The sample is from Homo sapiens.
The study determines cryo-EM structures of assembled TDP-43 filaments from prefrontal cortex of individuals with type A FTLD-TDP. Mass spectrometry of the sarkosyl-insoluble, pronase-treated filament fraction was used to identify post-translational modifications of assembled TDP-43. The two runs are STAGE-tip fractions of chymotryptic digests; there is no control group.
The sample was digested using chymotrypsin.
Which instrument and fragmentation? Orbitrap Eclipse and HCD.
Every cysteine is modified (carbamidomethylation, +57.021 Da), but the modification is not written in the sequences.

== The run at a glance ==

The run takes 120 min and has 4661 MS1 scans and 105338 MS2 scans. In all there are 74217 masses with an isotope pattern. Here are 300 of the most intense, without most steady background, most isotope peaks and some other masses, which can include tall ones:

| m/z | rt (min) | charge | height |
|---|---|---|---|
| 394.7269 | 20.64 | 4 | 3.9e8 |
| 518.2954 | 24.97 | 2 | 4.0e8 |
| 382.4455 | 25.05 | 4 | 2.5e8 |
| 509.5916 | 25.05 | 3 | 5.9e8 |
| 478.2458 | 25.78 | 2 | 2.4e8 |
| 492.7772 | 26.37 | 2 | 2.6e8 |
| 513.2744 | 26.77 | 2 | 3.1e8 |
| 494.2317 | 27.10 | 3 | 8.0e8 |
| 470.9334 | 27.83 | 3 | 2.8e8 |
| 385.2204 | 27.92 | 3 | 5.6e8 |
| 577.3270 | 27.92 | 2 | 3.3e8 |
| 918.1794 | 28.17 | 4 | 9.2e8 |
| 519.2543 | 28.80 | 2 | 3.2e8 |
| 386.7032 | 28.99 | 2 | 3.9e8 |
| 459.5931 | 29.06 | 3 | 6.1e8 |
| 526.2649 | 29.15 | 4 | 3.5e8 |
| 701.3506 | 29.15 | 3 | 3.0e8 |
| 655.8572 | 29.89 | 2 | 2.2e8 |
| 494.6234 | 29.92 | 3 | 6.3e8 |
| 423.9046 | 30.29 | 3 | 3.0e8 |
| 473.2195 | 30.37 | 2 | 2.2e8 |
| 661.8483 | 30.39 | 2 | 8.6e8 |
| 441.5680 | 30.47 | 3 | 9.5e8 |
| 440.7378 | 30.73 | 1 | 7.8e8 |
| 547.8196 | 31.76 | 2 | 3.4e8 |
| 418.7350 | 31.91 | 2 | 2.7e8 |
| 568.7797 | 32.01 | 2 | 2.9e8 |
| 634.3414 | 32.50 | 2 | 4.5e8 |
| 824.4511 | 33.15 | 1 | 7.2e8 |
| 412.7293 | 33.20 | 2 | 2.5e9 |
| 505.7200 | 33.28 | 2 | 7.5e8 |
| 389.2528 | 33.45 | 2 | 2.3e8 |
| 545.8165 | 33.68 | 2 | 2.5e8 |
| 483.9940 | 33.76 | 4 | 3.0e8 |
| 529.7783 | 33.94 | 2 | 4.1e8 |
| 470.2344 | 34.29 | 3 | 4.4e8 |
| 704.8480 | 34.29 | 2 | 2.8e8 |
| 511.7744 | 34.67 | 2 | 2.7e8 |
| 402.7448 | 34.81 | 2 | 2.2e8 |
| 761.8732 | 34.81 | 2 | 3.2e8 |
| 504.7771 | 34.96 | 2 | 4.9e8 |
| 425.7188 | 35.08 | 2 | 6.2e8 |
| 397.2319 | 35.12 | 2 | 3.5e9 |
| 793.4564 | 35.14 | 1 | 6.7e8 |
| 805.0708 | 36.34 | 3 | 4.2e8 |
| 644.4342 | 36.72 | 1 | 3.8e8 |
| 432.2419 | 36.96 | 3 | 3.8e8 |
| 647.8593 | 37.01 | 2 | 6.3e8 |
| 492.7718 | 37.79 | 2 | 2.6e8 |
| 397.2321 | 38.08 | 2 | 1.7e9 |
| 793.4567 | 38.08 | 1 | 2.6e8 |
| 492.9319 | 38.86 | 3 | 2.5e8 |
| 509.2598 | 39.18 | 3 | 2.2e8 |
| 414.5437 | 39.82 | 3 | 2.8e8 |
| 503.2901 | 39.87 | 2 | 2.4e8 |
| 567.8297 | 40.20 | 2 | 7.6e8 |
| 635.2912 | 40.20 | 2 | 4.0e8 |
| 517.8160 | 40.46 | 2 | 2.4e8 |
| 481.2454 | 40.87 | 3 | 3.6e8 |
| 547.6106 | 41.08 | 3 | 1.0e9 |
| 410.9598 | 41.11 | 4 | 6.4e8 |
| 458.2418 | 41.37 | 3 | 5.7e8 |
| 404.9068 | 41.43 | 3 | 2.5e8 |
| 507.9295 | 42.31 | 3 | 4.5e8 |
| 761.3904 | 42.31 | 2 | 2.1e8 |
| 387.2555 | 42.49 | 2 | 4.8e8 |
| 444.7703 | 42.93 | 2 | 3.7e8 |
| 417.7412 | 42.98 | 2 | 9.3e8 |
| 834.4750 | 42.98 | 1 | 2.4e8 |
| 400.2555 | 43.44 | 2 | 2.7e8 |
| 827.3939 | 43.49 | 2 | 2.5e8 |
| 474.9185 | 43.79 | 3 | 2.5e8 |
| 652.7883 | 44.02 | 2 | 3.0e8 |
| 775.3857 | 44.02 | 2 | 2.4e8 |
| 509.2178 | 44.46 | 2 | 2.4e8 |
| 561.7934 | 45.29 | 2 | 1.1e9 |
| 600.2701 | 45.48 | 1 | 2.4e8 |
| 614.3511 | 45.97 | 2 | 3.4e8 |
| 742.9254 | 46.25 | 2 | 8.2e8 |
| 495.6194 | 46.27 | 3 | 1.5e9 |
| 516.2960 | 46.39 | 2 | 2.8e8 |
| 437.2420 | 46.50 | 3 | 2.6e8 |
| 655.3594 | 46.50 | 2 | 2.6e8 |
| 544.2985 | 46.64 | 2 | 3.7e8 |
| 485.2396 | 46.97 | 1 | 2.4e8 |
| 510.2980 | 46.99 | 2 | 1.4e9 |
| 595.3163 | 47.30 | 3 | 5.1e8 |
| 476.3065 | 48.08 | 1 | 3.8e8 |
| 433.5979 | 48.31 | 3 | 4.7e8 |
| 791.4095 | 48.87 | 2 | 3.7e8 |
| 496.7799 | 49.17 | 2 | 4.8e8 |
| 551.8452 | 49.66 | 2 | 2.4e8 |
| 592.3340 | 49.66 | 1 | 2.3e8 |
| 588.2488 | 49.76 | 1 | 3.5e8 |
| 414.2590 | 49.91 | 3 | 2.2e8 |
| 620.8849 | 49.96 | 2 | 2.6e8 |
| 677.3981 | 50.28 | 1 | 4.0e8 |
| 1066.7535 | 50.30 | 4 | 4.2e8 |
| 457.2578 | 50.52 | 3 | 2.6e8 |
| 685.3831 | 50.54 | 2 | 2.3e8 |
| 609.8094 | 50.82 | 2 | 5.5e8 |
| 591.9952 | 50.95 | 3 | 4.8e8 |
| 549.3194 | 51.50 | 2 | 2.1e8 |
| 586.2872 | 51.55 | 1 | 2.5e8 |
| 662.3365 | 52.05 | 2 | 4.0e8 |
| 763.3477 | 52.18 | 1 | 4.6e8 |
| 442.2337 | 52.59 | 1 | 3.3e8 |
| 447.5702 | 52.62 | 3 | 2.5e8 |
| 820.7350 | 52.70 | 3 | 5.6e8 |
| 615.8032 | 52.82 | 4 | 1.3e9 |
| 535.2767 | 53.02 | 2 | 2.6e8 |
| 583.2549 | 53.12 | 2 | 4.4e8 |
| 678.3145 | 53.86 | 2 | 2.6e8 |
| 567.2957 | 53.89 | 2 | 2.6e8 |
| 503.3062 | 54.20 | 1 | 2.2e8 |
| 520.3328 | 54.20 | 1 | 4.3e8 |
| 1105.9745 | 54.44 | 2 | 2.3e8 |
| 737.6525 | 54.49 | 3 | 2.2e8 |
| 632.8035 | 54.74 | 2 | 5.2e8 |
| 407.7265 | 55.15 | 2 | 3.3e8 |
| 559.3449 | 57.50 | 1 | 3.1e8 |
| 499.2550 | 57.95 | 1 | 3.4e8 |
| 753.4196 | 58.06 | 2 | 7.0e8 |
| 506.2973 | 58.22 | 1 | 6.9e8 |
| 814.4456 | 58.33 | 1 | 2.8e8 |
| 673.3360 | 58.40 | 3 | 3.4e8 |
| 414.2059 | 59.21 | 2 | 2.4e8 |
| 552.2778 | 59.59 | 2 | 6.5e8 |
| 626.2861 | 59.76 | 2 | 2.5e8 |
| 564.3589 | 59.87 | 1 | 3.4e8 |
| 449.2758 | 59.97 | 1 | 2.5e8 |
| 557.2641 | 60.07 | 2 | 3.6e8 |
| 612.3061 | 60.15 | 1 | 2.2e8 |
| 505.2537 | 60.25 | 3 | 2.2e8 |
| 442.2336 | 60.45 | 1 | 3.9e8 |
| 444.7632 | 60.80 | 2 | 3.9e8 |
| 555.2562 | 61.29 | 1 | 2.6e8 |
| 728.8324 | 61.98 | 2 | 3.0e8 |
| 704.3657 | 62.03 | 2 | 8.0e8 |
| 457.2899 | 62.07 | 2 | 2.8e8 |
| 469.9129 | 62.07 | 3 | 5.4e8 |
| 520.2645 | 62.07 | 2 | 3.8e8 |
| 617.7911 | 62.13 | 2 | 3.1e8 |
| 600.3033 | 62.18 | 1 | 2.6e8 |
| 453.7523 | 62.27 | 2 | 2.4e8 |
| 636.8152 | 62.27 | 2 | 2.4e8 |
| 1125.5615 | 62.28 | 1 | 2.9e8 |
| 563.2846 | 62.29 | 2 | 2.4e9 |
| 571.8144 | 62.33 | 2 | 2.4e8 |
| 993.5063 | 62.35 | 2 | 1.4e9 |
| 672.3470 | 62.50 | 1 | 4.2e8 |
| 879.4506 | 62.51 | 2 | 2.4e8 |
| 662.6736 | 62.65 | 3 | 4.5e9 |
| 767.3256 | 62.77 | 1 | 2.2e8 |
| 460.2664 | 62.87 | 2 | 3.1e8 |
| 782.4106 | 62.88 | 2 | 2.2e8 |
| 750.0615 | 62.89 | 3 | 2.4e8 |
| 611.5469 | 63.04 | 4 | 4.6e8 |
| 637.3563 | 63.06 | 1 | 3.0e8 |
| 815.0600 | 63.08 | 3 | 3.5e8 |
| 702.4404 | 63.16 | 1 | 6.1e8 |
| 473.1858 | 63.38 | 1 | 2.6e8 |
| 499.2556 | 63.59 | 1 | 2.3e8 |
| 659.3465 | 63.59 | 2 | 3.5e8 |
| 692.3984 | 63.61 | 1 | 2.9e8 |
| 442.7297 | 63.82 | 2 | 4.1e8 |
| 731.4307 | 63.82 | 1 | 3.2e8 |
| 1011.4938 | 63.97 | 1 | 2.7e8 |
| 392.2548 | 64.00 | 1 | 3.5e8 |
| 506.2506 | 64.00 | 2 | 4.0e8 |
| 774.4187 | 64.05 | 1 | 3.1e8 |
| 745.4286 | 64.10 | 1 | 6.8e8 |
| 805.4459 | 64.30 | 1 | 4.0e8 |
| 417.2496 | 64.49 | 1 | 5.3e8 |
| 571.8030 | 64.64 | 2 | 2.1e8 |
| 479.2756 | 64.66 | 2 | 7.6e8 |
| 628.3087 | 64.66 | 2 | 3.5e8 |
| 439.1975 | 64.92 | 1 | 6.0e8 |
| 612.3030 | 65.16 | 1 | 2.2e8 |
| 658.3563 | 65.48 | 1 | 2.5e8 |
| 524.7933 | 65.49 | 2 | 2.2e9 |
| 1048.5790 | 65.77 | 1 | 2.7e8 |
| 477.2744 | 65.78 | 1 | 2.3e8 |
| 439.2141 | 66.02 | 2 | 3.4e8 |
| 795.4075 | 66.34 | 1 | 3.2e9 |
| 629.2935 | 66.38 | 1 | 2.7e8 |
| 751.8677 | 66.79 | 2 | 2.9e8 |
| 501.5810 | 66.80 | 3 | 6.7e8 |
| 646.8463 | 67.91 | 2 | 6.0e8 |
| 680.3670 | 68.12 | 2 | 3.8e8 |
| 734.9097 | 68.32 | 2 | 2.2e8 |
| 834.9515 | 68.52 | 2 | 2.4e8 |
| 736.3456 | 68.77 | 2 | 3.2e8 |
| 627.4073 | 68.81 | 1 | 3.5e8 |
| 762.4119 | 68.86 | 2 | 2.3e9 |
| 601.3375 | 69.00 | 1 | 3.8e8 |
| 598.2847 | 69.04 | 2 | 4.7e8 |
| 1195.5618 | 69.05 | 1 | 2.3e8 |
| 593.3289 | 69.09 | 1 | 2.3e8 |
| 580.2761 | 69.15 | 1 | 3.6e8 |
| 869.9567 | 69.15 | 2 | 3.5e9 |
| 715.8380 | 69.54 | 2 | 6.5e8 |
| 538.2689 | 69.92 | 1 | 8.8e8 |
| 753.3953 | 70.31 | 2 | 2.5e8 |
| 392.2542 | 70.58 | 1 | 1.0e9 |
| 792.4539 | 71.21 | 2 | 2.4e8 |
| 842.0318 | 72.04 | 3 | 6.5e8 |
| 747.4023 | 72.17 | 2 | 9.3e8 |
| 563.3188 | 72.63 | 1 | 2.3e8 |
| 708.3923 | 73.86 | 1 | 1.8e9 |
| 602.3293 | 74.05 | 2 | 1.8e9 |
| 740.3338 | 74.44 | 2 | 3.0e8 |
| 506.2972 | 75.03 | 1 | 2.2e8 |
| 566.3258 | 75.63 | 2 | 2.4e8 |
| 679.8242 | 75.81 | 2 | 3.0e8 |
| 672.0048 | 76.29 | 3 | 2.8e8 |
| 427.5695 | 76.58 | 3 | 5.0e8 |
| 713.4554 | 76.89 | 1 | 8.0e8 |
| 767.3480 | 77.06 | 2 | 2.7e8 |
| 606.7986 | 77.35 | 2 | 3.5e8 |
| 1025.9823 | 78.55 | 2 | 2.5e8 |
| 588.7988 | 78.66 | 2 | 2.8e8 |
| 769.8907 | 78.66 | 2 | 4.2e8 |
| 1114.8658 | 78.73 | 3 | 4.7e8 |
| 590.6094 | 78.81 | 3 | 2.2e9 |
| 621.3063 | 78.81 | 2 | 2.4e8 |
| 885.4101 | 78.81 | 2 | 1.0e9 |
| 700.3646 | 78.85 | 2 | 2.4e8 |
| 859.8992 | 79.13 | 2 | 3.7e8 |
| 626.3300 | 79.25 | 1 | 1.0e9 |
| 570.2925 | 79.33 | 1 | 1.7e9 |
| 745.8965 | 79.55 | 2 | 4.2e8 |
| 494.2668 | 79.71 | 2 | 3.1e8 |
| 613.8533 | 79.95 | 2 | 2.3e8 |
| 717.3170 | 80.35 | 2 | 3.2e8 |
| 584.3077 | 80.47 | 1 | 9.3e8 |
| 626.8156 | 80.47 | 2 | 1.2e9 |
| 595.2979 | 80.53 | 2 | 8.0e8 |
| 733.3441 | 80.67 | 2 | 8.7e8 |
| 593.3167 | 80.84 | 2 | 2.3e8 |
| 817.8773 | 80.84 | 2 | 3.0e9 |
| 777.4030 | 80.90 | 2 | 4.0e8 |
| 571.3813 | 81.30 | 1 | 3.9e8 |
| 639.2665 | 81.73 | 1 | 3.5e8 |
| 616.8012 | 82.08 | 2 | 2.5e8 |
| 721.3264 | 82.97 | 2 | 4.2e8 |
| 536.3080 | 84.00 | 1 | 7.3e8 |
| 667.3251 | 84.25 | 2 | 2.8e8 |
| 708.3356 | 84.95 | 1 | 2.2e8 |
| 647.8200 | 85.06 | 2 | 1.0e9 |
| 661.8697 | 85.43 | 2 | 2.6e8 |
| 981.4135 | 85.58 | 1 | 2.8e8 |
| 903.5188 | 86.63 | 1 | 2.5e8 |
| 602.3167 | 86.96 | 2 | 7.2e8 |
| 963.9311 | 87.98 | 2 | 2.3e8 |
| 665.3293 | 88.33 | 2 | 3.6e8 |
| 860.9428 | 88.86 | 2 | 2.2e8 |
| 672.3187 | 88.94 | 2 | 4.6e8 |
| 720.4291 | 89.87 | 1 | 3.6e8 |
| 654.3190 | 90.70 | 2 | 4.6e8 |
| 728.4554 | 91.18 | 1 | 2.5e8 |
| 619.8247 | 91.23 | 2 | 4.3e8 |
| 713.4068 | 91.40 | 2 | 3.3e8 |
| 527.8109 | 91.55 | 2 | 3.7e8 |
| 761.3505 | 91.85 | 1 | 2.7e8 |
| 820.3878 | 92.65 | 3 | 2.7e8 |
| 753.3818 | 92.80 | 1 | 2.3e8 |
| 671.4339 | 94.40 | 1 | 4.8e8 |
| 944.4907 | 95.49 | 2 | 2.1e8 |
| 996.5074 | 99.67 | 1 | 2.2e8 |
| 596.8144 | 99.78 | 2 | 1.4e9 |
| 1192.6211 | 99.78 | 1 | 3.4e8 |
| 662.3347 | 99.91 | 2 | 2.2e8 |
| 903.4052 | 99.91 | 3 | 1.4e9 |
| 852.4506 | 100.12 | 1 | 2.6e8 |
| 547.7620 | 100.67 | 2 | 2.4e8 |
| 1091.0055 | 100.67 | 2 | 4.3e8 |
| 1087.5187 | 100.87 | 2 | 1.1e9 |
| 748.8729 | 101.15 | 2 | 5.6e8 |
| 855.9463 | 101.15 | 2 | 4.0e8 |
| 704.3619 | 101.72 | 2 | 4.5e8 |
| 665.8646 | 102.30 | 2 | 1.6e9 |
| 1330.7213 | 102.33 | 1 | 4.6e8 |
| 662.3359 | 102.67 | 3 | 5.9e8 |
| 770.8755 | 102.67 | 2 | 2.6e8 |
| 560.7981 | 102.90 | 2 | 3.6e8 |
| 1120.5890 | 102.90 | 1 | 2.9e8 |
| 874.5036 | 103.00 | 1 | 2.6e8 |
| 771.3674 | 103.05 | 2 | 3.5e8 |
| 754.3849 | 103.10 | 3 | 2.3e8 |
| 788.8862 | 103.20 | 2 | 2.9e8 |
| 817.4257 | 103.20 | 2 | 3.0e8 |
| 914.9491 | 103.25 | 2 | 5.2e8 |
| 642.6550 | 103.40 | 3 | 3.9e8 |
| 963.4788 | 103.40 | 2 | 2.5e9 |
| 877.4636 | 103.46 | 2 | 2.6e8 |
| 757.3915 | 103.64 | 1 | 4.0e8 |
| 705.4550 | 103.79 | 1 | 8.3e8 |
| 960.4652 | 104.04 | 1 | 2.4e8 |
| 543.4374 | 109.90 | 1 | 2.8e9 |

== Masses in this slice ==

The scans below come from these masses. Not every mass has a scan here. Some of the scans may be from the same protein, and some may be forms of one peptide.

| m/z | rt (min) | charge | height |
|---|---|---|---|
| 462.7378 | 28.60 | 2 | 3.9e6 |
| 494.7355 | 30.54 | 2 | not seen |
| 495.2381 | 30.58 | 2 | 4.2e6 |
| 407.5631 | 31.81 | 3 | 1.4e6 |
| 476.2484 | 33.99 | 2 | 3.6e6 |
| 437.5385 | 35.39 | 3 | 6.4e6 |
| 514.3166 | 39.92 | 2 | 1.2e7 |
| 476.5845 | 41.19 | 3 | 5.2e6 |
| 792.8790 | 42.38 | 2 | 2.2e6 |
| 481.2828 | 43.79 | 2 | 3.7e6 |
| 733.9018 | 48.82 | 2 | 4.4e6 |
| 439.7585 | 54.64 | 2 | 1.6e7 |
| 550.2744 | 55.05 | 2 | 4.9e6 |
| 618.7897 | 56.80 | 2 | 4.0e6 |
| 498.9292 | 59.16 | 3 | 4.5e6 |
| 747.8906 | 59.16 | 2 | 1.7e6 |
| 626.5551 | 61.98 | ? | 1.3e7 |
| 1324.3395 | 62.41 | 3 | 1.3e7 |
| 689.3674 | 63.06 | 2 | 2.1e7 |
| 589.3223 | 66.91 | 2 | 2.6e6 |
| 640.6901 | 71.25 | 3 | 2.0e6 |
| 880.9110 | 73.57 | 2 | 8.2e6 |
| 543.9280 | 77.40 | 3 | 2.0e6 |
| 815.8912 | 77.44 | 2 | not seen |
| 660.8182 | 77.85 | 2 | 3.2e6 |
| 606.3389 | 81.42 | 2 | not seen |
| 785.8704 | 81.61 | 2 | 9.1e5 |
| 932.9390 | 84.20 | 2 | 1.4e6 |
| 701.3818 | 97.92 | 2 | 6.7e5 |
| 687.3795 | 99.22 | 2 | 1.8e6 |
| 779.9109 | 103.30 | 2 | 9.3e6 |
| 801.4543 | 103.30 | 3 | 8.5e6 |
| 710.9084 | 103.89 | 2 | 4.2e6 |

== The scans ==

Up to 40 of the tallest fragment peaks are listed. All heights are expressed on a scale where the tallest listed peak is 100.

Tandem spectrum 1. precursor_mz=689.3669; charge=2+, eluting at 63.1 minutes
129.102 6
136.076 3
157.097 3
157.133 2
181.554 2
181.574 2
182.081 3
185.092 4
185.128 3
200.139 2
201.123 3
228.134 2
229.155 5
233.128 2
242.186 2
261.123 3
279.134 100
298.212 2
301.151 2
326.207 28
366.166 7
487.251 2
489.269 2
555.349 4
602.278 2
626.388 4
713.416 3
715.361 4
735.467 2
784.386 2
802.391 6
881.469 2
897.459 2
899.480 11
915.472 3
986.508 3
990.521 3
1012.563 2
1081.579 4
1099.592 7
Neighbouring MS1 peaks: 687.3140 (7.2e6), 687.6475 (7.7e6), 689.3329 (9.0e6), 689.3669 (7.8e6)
Interpretation: LAIKEASADLSPY, 0.99
Peak assignments: 136.076: imm(Y); 157.097: SP-CO internal; 157.133: a2; 182.081: y1; 185.092: SP internal; 185.128: b2; 201.123: LS internal; 242.186: IK internal; 261.123: y2-H2O; 279.134: y2; 298.212: b3; 366.166: y3; 555.349: b5; 626.388: b6; 713.416: b7; 881.469: b9-H2O; 899.480: b9; 1012.563: b10; 1081.579: b11-H2O; 1099.592: b11

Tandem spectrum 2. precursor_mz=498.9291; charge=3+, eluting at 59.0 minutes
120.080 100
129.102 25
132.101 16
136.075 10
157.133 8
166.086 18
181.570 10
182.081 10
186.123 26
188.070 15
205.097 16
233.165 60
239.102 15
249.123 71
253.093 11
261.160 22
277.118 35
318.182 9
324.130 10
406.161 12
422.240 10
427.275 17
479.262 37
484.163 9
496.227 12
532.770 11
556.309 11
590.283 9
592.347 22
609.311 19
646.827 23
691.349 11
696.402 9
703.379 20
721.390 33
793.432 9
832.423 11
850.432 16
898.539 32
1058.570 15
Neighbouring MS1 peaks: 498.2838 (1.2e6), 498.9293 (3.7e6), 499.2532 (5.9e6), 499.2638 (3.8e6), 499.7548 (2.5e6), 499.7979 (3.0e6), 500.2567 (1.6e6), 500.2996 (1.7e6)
Interpretation: IADHCPTLRVEAL, 0.90
Peak assignments: 132.101: y1; 157.133: a2; 532.770: b9++; 646.827: b11++; 691.349: y12++; 898.539: y8; 1058.570: y9

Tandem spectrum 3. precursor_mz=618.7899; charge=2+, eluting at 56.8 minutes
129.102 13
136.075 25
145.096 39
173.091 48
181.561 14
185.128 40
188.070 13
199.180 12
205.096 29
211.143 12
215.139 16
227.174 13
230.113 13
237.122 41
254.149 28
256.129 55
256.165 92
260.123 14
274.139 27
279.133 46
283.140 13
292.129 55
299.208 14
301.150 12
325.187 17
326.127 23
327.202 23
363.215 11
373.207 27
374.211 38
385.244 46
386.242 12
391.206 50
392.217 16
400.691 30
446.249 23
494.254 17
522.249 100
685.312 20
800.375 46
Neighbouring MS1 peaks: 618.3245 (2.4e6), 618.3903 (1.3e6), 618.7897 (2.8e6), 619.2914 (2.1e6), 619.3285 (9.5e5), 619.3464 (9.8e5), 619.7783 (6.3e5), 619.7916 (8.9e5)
Interpretation: TATYPVGHMPY, 0.90
Peak assignments: 136.075: imm(Y); 145.096: a2; 173.091: b2; 254.149: PVG internal; 256.129: b3-H2O; 274.139: b3; 279.133: y2; 326.127: GHM internal; 391.206: PVGH internal; 400.691: y7++; 522.249: PVGHM internal; 800.375: y7

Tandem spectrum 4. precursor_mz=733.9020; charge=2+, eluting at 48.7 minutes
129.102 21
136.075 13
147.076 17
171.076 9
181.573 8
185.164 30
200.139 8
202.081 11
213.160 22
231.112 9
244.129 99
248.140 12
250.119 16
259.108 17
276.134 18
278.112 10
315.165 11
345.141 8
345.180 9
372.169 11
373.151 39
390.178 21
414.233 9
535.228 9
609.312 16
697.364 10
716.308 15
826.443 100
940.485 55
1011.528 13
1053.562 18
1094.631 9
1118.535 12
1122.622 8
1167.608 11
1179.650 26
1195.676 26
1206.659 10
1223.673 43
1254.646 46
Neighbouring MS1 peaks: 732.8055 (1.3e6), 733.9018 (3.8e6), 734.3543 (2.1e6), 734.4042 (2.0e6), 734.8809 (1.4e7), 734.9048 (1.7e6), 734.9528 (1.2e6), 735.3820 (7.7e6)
Interpretation: LVSNLNPERVTPQ, 0.99
Peak assignments: 147.076: y1; 185.164: a2; 202.081: SN internal; 213.160: b2; 244.129: y2; 315.165: SNL internal; 345.180: y3; 414.233: b4; 826.443: y7; 940.485: y8; 1053.562: y9; 1094.631: a10; 1122.622: b10; 1167.608: y10; 1195.676: a11; 1206.659: b11-NH3; 1223.673: b11; 1254.646: y11

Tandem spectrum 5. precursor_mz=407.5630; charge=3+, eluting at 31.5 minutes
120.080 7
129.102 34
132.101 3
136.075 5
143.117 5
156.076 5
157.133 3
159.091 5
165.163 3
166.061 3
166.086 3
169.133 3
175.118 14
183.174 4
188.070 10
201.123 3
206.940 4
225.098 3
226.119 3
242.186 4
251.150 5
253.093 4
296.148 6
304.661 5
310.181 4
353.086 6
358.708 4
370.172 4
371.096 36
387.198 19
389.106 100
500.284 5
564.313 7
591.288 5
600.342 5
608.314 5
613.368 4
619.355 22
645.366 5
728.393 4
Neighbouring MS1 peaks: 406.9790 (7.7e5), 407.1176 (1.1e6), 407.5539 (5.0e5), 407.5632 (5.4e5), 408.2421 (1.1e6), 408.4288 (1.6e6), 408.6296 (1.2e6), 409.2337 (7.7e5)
Interpretation: KNIHDIIPDR, 0.99
Peak assignments: 175.118: y1; 226.119: b2-NH3; 296.148: b5-NH3++; 304.661: b5++; 370.172: y3-NH3; 387.198: y3; 500.284: y4; 591.288: b5-NH3; 608.314: b5; 613.368: y5; 728.393: y6

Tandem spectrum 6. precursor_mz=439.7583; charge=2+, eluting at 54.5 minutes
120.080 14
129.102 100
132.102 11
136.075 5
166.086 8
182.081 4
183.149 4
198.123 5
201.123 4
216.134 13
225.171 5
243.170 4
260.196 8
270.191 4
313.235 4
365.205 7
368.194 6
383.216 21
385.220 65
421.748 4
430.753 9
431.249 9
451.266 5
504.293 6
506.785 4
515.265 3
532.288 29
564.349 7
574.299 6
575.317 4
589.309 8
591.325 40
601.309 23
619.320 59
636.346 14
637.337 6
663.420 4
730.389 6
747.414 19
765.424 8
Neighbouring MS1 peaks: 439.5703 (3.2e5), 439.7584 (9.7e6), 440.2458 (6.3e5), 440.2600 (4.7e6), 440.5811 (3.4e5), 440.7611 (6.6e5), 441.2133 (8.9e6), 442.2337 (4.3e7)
Interpretation: RIDFSKL, 0.75; LRDFSKL, 0.20
Another sequence also explains some of the peaks.
Peak assignments for the first candidate: 120.080: imm(F); 132.102: y1; 198.123: SK-H2O internal; 216.134: SK internal; 243.170: y2-NH3; 260.196: y2; 270.191: b2; 365.205: b6-H2O++; 368.194: b3-NH3; 385.220: b3; 430.753: prec-H2O++; 431.249: prec-NH3++; 504.293: a4; 515.265: b4-NH3; 532.288: b4; 591.325: a5; 601.309: b5-H2O; 619.320: b5; 730.389: b6-NH3; 747.414: b6

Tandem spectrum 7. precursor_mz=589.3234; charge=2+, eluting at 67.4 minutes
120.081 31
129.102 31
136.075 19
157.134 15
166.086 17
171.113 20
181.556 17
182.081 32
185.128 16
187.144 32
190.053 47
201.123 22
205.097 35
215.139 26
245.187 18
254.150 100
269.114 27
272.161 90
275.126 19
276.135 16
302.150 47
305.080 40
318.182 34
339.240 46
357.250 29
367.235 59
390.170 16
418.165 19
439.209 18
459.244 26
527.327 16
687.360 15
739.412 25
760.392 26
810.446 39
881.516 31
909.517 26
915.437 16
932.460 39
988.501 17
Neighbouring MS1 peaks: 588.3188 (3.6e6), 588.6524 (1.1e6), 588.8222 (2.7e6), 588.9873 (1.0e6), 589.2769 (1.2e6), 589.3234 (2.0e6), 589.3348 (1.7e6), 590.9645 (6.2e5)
Interpretation: unidentified

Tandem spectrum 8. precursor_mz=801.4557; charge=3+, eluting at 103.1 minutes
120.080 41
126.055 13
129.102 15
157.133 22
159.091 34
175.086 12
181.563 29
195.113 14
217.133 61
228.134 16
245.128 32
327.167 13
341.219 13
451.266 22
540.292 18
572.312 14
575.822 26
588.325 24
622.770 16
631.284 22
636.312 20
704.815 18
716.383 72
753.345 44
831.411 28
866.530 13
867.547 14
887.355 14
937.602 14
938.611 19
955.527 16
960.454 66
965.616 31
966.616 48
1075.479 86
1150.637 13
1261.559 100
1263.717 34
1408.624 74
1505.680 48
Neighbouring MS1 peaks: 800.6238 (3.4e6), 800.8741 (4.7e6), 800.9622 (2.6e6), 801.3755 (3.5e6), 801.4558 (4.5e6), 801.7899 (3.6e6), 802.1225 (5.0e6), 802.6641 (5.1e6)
Interpretation: AIPSAAAAAAAAGRIAIPGLAGAGNSVL, 0.60; anything else, 0.40
Peak assignments: 157.133: a2; 575.822: b14++; 955.527: y11; 1150.637: b14; 1263.717: b15

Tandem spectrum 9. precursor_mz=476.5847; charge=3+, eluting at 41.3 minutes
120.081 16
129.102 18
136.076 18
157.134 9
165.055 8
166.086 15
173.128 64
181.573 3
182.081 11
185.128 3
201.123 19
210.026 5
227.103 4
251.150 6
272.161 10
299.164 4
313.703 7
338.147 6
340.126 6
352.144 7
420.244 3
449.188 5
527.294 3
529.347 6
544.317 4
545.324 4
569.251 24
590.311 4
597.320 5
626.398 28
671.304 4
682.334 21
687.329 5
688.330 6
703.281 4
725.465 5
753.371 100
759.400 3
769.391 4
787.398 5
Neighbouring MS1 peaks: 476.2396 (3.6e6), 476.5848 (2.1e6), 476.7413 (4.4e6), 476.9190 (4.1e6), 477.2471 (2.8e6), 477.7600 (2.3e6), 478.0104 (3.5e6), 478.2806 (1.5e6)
Interpretation: DSHHPEVPQRIL, 0.90
Peak assignments: 313.703: y5++; 340.126: b3; 352.144: b6++; 529.347: y4; 626.398: y5; 703.281: b6; 725.465: y6

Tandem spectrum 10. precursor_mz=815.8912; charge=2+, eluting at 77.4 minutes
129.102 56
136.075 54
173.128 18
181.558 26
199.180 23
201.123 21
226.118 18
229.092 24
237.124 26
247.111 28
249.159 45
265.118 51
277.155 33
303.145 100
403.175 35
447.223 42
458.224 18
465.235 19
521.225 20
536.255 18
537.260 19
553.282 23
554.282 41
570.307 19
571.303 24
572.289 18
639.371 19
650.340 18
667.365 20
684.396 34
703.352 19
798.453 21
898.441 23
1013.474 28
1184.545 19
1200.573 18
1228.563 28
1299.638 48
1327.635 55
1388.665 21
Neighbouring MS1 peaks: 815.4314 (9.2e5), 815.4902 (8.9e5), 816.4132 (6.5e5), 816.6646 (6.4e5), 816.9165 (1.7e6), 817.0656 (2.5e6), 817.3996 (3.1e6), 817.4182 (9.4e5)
Interpretation: RMDLPVADDNTVHF picked at isotope +1, 0.90
Peak assignments: 303.145: y2; 403.175: b3; 898.441: b8; 1013.474: b9; 1200.573: a11; 1228.563: b11; 1299.638: a12; 1327.635: b12

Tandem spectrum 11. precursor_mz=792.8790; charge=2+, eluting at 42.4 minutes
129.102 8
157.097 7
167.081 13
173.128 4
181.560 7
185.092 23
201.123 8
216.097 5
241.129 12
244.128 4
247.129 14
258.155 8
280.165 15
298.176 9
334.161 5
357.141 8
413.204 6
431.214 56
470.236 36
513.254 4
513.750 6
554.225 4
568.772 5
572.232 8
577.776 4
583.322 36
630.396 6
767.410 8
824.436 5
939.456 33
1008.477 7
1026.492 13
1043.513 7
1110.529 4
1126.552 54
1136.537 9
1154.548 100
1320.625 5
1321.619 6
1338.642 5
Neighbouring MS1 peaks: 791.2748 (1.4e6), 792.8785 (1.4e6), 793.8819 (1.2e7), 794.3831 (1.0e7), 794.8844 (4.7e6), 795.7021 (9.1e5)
Interpretation: TRPDLPSGDSQPSLD, 0.99
Peak assignments: 157.097: PS-CO internal; 167.081: PS-H2O internal; 173.128: SL-CO internal; 185.092: PS internal; 201.123: SL internal; 216.097: SQ internal; 241.129: b2-NH3; 247.129: y2; 258.155: b2; 280.165: LPS-H2O internal; 298.176: LPS internal; 334.161: y3; 357.141: PSGD internal; 413.204: y4-H2O; 431.214: y4; 470.236: b4; 513.750: b10++; 568.772: b11-H2O++; 572.232: PSGDSQ internal; 577.776: b11++; 583.322: b5; 767.410: b7; 824.436: b8; 939.456: b9; 1008.477: b10-H2O; 1026.492: b10; 1126.552: a11; 1136.537: b11-H2O; 1154.548: b11; 1320.625: b13-H2O; 1321.619: b13-NH3; 1338.642: b13

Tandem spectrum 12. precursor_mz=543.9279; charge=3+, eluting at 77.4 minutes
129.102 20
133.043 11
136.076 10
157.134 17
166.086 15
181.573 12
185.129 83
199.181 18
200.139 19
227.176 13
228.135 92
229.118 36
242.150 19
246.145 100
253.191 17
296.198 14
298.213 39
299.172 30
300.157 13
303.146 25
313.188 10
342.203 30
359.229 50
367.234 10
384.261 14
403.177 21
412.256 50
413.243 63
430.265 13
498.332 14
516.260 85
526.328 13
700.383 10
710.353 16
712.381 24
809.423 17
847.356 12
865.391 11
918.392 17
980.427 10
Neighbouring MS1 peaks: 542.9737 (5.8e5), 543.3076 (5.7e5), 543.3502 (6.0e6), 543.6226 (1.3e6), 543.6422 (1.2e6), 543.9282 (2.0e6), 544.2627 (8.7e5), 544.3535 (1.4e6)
Interpretation: RMDLPVADDNTVHF, 0.90
Peak assignments: 166.086: y1; 303.146: y2; 403.177: b3; 516.260: b4; 712.381: b6; 847.356: y7; 918.392: y8

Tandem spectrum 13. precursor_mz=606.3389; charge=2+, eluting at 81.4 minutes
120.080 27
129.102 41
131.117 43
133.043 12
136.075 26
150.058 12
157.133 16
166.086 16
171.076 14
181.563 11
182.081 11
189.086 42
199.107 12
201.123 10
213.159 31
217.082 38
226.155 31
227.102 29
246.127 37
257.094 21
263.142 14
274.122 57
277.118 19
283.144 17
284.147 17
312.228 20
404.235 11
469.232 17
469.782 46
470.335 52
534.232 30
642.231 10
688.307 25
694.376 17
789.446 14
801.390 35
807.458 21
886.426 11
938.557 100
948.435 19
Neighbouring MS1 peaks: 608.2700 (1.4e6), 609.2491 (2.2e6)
Interpretation: LCPEIEPKLL, 0.60; anything else, 0.40
Peak assignments: 133.043: imm(C(cam)); 246.127: a2; 274.122: b2; 469.232: PEIE internal; 469.782: y8++; 470.335: y4; 694.376: PEIEPK internal; 938.557: y8

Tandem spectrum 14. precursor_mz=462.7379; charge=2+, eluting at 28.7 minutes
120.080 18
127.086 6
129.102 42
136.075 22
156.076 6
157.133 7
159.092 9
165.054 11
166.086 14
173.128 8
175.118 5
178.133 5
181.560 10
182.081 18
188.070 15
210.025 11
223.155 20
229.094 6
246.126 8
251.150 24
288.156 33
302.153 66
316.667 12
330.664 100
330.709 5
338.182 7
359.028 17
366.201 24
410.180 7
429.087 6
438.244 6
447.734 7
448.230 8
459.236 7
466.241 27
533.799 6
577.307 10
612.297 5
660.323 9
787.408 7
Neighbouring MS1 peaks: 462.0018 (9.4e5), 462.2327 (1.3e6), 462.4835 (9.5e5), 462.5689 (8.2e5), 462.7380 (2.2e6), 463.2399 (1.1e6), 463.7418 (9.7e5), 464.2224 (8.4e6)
Interpretation: HLSQHGVF, 0.99
Peak assignments: 120.080: imm(F); 166.086: y1; 223.155: a2; 251.150: b2; 302.153: b5++; 330.664: b6++; 338.182: b3; 410.180: SQHG internal; 438.244: a4; 448.230: b4-H2O; 459.236: y4; 466.241: b4; 660.323: b6; 787.408: y7

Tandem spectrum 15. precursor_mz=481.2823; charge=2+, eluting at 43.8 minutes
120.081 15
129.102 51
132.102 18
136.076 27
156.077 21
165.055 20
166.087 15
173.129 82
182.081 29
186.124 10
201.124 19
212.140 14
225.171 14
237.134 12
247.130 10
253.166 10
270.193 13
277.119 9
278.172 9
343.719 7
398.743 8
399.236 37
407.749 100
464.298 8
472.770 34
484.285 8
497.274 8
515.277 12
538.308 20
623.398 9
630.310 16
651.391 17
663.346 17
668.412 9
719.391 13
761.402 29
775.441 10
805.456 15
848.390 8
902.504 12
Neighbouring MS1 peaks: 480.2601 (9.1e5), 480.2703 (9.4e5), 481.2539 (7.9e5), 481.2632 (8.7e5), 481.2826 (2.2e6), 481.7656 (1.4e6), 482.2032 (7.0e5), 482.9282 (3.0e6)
Interpretation: RIERLQF, 0.80; RIERQLF, 0.15
Another sequence also explains some of the peaks.
Peak assignments for the first candidate: 120.081: imm(F); 166.087: y1; 253.166: b2-NH3; 270.193: b2; 277.119: y2-NH3; 278.172: b4++; 398.743: b6++; 399.236: b3; 472.770: prec-NH3++; 538.308: b4-NH3; 651.391: b5-NH3; 805.456: y6

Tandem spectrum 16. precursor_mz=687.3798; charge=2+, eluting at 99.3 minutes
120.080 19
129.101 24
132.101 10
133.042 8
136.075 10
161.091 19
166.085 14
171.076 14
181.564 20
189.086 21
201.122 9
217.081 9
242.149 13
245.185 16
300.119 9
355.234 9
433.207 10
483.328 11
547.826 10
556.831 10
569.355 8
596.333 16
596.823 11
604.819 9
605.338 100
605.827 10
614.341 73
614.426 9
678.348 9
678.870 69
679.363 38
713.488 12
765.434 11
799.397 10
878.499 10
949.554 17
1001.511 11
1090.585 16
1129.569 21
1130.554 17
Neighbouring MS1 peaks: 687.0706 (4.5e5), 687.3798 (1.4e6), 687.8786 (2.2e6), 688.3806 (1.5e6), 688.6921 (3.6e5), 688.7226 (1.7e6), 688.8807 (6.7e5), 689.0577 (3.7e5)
Interpretation: TSEDDLVKLQIL, 0.99
Peak assignments: 132.101: y1; 161.091: a2; 171.076: b2-H2O; 189.086: b2; 245.185: y2; 300.119: b3-H2O; 355.234: y3-H2O; 483.328: KLQI internal; 614.426: y5; 678.870: prec-NH3++; 713.488: y6; 1001.511: b9; 1129.569: b10

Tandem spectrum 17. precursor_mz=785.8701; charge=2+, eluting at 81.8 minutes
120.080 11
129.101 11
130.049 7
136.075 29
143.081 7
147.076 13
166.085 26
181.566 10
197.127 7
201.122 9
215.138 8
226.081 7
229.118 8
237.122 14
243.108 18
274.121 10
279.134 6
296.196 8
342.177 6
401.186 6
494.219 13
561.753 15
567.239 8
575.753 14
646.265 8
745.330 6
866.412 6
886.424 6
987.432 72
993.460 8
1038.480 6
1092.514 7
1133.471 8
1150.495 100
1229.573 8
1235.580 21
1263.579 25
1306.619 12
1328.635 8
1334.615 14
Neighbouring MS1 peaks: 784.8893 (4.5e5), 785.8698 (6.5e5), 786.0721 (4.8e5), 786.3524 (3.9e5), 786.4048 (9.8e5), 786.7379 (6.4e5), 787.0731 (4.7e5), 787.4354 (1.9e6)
Interpretation: NQVGMRDADYIAAF, 0.99
Peak assignments: 120.080: imm(F); 136.075: imm(Y); 143.081: AA internal; 166.085: y1; 226.081: b2-NH3; 237.122: y2; 243.108: b2; 342.177: b3; 401.186: b7++; 494.219: b9++; 567.239: b10-NH3++; 575.753: b10++; 987.432: b9; 1133.471: b10-NH3; 1150.495: b10; 1229.573: y11; 1235.580: a11; 1263.579: b11; 1306.619: a12; 1328.635: y12; 1334.615: b12

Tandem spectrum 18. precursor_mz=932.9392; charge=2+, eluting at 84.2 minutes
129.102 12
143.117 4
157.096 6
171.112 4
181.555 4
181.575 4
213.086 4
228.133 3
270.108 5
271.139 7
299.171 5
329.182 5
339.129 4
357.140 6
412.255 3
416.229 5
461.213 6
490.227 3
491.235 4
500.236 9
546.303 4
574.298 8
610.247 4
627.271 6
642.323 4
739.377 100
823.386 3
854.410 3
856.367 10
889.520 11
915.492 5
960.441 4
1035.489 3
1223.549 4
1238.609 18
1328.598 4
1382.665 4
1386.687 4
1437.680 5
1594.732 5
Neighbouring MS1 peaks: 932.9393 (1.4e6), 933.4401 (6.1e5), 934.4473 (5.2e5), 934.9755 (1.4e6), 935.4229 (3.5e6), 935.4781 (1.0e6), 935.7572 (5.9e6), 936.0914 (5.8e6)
Interpretation: GVNPDGSPSSLDPPEHLF, 0.90
Peak assignments: 129.102: a2; 157.096: b2; 213.086: PD internal; 270.108: PDG internal; 271.139: b3; 357.140: PDGS internal; 416.229: y3; 461.213: PPEH internal; 500.236: PSSLD internal; 574.298: PPEHL internal; 610.247: b7-NH3; 627.271: b7; 642.323: y5; 739.377: y6; 854.410: y7; 1223.549: b13; 1238.609: y11; 1382.665: y13; 1594.732: y15

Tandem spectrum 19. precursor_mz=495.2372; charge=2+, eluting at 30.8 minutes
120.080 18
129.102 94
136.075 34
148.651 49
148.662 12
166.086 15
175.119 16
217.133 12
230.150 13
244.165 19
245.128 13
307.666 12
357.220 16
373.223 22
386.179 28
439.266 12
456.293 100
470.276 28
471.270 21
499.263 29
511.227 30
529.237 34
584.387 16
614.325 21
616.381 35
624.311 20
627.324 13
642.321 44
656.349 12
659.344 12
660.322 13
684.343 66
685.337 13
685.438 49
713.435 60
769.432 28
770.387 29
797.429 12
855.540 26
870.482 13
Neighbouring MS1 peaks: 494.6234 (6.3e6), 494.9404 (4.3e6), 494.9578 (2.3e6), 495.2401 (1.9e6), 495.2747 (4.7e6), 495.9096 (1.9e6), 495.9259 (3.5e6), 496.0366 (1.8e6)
Interpretation: GASHHVAYF picked at isotope +1, 0.30; anything else, 0.70
Peak assignments: 120.080: imm(F); 136.075: imm(Y); 166.086: y1; 499.263: y4; 642.321: b7-H2O; 660.322: b7

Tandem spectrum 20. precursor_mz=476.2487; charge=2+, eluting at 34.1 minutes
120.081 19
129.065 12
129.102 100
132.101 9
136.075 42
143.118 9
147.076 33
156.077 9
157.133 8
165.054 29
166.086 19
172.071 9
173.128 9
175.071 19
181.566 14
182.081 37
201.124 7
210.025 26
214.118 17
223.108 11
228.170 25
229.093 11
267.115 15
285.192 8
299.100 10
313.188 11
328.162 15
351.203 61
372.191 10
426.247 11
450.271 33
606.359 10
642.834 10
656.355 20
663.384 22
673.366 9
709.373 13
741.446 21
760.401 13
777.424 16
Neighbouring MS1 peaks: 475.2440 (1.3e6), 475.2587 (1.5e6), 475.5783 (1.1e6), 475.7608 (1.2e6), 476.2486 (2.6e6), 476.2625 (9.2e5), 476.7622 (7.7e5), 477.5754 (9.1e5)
Interpretation: SSNGGVVKGF, 0.99
Peak assignments: 120.081: imm(F); 147.076: a2; 166.086: y1; 175.071: b2; 214.118: GGV internal; 223.108: y2; 229.093: NGG internal; 285.192: VKG internal; 313.188: GGVV internal; 328.162: NGGV internal; 351.203: y3; 450.271: y4; 606.359: y6; 663.384: y7; 760.401: y8-NH3; 777.424: y8

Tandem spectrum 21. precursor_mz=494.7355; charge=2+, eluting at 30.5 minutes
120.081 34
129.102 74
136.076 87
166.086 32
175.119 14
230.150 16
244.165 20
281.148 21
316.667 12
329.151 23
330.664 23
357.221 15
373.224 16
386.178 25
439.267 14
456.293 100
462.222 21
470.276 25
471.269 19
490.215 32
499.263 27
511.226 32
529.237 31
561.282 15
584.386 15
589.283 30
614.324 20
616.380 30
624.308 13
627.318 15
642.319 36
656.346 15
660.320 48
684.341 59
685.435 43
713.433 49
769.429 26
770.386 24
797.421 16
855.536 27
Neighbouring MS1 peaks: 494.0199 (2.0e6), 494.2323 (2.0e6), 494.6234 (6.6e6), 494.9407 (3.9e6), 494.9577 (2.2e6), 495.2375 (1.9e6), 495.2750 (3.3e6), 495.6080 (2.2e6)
Interpretation: GASHHVAYF, 0.98
Peak assignments: 120.081: imm(F); 136.076: imm(Y); 166.086: y1; 329.151: y2; 330.664: b7++; 462.222: a5; 490.215: b5; 589.283: b6; 660.320: b7

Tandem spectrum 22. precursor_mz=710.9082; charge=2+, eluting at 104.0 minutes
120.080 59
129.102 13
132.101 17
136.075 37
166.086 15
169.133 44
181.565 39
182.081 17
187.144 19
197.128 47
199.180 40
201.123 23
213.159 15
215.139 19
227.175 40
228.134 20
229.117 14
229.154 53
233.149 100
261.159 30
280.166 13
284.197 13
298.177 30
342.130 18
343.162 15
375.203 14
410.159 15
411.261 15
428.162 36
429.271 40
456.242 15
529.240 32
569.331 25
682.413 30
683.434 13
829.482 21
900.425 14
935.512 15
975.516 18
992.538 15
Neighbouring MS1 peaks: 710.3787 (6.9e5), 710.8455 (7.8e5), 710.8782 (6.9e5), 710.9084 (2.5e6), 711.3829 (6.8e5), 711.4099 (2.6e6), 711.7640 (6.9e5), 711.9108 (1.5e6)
Interpretation: IIVENLFYPVTL, 0.99
Peak assignments: 120.080: imm(F); 132.101: y1; 136.075: imm(Y); 169.133: PV-CO internal; 197.128: PV internal; 199.180: a2; 201.123: VT internal; 213.159: IV internal; 215.139: y2-H2O; 227.175: b2; 228.134: NL internal; 229.117: VE internal; 233.149: y2; 261.159: LF internal; 280.166: PVT-H2O internal; 298.177: PVT internal; 343.162: VEN internal; 375.203: NLF internal; 411.261: y4-H2O; 429.271: y4; 456.242: IVEN internal; 569.331: b5; 682.413: b6; 829.482: b7; 975.516: b8-NH3; 992.538: b8

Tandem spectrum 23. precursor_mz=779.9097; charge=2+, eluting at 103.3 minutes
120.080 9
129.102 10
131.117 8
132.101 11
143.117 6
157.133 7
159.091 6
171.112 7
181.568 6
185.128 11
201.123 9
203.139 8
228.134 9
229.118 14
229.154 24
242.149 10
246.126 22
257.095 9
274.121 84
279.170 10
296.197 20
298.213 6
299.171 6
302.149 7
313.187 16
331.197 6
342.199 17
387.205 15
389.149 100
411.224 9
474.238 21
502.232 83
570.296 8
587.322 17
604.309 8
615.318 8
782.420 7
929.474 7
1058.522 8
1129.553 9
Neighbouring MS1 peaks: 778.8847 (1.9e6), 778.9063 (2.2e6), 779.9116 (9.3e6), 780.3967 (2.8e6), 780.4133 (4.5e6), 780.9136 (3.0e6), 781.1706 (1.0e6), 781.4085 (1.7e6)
Interpretation: ALIQMGSVEEAVQAL, 0.90
Peak assignments: 132.101: y1; 157.133: a2; 185.128: b2; 203.139: y2; 298.213: b3; 313.187: y3-H2O; 331.197: y3; 782.420: b8-H2O; 929.474: b9; 1058.522: b10; 1129.553: b11

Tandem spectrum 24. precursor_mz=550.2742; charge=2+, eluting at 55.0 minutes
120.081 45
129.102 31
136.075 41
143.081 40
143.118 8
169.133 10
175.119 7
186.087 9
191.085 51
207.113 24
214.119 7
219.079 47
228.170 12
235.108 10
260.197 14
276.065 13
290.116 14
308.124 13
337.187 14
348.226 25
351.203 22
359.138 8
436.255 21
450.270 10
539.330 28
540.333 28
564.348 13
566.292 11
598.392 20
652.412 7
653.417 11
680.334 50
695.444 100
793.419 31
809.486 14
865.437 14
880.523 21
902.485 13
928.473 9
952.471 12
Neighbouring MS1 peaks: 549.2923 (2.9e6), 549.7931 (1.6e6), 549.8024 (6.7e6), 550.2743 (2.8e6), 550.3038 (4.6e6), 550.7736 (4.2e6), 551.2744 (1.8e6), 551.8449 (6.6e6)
Interpretation: FSSN[Deamidated]GGVVKGF, 0.75; anything else, 0.25
Peak assignments: 120.081: imm(F); 207.113: a2; 235.108: b2; 351.203: y3; 450.270: y4; 865.437: y9; 952.471: y10

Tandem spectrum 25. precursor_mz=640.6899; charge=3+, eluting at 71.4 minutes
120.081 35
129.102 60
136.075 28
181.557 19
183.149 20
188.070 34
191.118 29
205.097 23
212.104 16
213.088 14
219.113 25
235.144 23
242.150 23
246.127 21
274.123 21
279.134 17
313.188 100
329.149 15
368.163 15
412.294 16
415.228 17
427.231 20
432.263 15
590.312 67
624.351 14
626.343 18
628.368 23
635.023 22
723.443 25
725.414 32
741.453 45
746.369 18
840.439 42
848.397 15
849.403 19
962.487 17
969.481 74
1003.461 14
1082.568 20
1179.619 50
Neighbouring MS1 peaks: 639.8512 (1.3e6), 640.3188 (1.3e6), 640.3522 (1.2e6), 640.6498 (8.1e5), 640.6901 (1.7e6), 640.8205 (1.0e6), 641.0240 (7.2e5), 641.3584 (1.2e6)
Interpretation: ETVKVAIPIEDVNRSHL, 0.90
Peak assignments: 213.088: b2-H2O; 329.149: DVN internal; 412.294: KVAI internal; 590.312: y10++; 626.343: y5; 628.368: b6; 635.023: prec-NH3+++; 723.443: b7-H2O; 725.414: y6; 741.453: b7; 840.439: y7; 969.481: y8; 1082.568: y9; 1179.619: y10

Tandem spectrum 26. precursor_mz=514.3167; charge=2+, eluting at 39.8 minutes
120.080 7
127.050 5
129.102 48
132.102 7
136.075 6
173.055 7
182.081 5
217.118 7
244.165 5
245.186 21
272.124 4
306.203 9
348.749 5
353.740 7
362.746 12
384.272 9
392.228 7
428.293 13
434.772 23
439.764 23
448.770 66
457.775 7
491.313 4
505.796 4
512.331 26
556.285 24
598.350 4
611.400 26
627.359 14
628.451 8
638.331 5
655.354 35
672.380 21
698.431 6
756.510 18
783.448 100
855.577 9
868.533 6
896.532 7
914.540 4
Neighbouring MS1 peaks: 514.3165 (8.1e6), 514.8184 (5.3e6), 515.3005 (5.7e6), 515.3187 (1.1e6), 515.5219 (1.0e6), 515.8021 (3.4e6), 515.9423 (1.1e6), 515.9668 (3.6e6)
Interpretation: GDVQRVKIL, 0.99
Peak assignments: 132.102: y1; 173.055: b2; 245.186: y2; 272.124: b3; 384.272: RVK internal; 392.228: b7++; 428.293: y7++; 439.764: b8-H2O++; 448.770: b8++; 512.331: QRVK internal; 556.285: b5; 627.359: a6; 628.451: y5; 638.331: b6-NH3; 655.354: b6; 756.510: y6; 783.448: b7; 855.577: y7; 868.533: a8; 896.532: b8

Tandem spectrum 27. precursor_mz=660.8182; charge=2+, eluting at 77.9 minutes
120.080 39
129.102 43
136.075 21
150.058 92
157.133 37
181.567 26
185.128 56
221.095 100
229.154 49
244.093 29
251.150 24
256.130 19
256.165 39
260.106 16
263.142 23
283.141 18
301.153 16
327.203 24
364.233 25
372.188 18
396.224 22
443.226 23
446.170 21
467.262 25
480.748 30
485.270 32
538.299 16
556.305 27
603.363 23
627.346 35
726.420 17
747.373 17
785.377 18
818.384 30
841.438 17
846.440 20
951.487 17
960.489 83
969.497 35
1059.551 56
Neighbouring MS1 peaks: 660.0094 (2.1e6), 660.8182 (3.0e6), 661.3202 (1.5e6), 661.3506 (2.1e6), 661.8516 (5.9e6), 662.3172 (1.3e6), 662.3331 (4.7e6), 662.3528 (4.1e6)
Interpretation: ALAASAAAVDAGMAM, 0.99
Peak assignments: 150.058: y1; 157.133: a2; 185.128: b2; 221.095: y2; 244.093: DAG internal; 256.165: b3; 260.106: AGM internal; 301.153: AASA internal; 327.203: b4; 396.224: b5-H2O; 467.262: b6-H2O; 485.270: b6; 538.299: b7-H2O; 556.305: b7; 627.346: b8; 726.420: b9; 841.438: b10; 951.487: b12-H2O; 969.497: b12

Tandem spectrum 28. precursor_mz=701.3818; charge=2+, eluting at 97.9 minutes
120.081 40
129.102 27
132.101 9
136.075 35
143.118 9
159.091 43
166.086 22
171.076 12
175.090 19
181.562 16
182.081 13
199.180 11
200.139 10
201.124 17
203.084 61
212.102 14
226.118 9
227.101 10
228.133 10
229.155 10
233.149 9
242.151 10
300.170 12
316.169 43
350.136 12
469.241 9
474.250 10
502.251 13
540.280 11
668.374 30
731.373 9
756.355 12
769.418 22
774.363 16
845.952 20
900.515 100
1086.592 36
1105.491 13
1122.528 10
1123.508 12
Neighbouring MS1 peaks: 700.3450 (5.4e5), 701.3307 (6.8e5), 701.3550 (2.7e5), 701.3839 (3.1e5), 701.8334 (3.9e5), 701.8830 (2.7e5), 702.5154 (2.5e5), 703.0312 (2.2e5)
Interpretation: MAIWPNLSQKTL, 0.90
Peak assignments: 132.101: y1; 159.091: imm(W); 175.090: a2; 200.139: NL-CO internal; 201.124: LS internal; 203.084: b2; 212.102: PN internal; 228.133: NL internal; 233.149: y2; 300.170: IW internal; 316.169: b3; 474.250: a4; 502.251: b4; 540.280: PNLSQ internal; 668.374: PNLSQK internal; 900.515: y8; 1086.592: y9

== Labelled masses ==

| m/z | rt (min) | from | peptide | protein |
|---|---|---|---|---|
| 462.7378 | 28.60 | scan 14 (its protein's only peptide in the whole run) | HLSQHGVF | GRK2 (or a close relative) (rests on one peptide) |
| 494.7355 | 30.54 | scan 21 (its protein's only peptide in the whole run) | GASHHVAYF | RRAS (rests on one peptide) |
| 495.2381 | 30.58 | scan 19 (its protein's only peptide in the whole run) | GASHHVAYF picked at isotope +1 (only a guess) | RRAS, if the peptide is right (rests on one peptide) |
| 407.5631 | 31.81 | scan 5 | KNIHDIIPDR | ANKH |
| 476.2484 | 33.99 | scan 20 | SSNGGVVKGF | PTBP1 |
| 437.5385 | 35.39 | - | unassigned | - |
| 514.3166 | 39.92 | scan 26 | GDVQRVKIL | PTBP1 (or a close relative) |
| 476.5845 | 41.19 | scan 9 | DSHHPEVPQRIL | HDAC6 |
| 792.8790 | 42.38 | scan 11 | TRPDLPSGDSQPSLD | PTBP1 |
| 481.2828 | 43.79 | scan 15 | RIERLQF (uncertain) | GPS1, if the peptide is right |
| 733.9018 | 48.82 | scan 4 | LVSNLNPERVTPQ | PTBP1 |
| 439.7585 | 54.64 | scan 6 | RIDFSKL (uncertain) | PTBP1 (or a close relative), if the peptide is right |
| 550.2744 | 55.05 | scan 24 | FSSN[Deamidated]GGVVKGF (uncertain) | PTBP1, if the peptide is right |
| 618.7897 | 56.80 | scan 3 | TATYPVGHMPY | ANKH |
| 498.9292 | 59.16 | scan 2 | IADHCPTLRVEAL | GPS1 |
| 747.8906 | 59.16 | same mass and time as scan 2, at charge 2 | IADHCPTLRVEAL | GPS1 |
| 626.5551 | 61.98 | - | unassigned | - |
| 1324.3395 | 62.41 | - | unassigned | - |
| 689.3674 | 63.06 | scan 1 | LAIKEASADLSPY | AP3B1 |
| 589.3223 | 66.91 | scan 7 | unassigned | - |
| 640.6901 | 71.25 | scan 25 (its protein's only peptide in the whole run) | ETVKVAIPIEDVNRSHL | DOCK1 (rests on one peptide) |
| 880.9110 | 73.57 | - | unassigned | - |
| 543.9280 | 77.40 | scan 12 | RMDLPVADDNTVHF | CACNA1A |
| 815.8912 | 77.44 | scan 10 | RMDLPVADDNTVHF picked at isotope +1 | CACNA1A |
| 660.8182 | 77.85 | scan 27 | ALAASAAAVDAGMAM | PTBP1 |
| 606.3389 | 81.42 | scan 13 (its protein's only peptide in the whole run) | LCPEIEPKLL (uncertain) | SMARCC2, if the peptide is right (rests on one peptide) |
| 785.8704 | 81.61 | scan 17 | NQVGMRDADYIAAF | HDAC6 |
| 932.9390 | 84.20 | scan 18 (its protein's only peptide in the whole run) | GVNPDGSPSSLDPPEHLF | UPF2 (rests on one peptide) |
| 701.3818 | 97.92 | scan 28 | MAIWPNLSQKTL | CACNA1A |
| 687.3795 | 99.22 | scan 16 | TSEDDLVKLQIL | AP3B1 |
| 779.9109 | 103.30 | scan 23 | ALIQMGSVEEAVQAL | PTBP1 |
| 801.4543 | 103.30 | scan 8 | AIPSAAAAAAAAGRIAIPGLAGAGNSVL (uncertain) | PTBP1, if the peptide is right |
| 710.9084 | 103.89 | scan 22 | IIVENLFYPVTL | PTBP1 |

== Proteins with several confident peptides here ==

- Scans 1 and 16: 2 peptides of AP-3 complex subunit beta-1 (AP3B1, O00203). These scans cover residues 153-165 and 526-537 of its 1094 residues.
- Scans 3 and 5: 2 peptides of Mineralization regulator ANKH (ANKH, Q9HCJ1). These scans cover residues 214-223 and 280-290 of its 492 residues.
- Scans 4, 11, 20, 22, 23, 26 and 27: 7 peptides of Polypyrimidine tract-binding protein 1 (PTBP1, P26599). These scans cover residues 163-177, 186-197, 276-290, 366-378, 388-396, 501-510 and 520-534 of its 557 residues. 1 of the peptides could also come from a close relative. Scans 6, 8 and 24 may belong here too.
- Scans 9 and 17: 2 peptides of Protein deacetylase HDAC6 (HDAC6, Q9UBN7). These scans cover residues 310-323 and 497-508 of its 1215 residues.
- Scans 10, 12 and 28: 2 peptides of Voltage-dependent P/Q-type calcium channel subunit alpha-1A (CACNA1A, O00555). These scans cover residues 1879-1892 and 1927-1938 of its 2506 residues.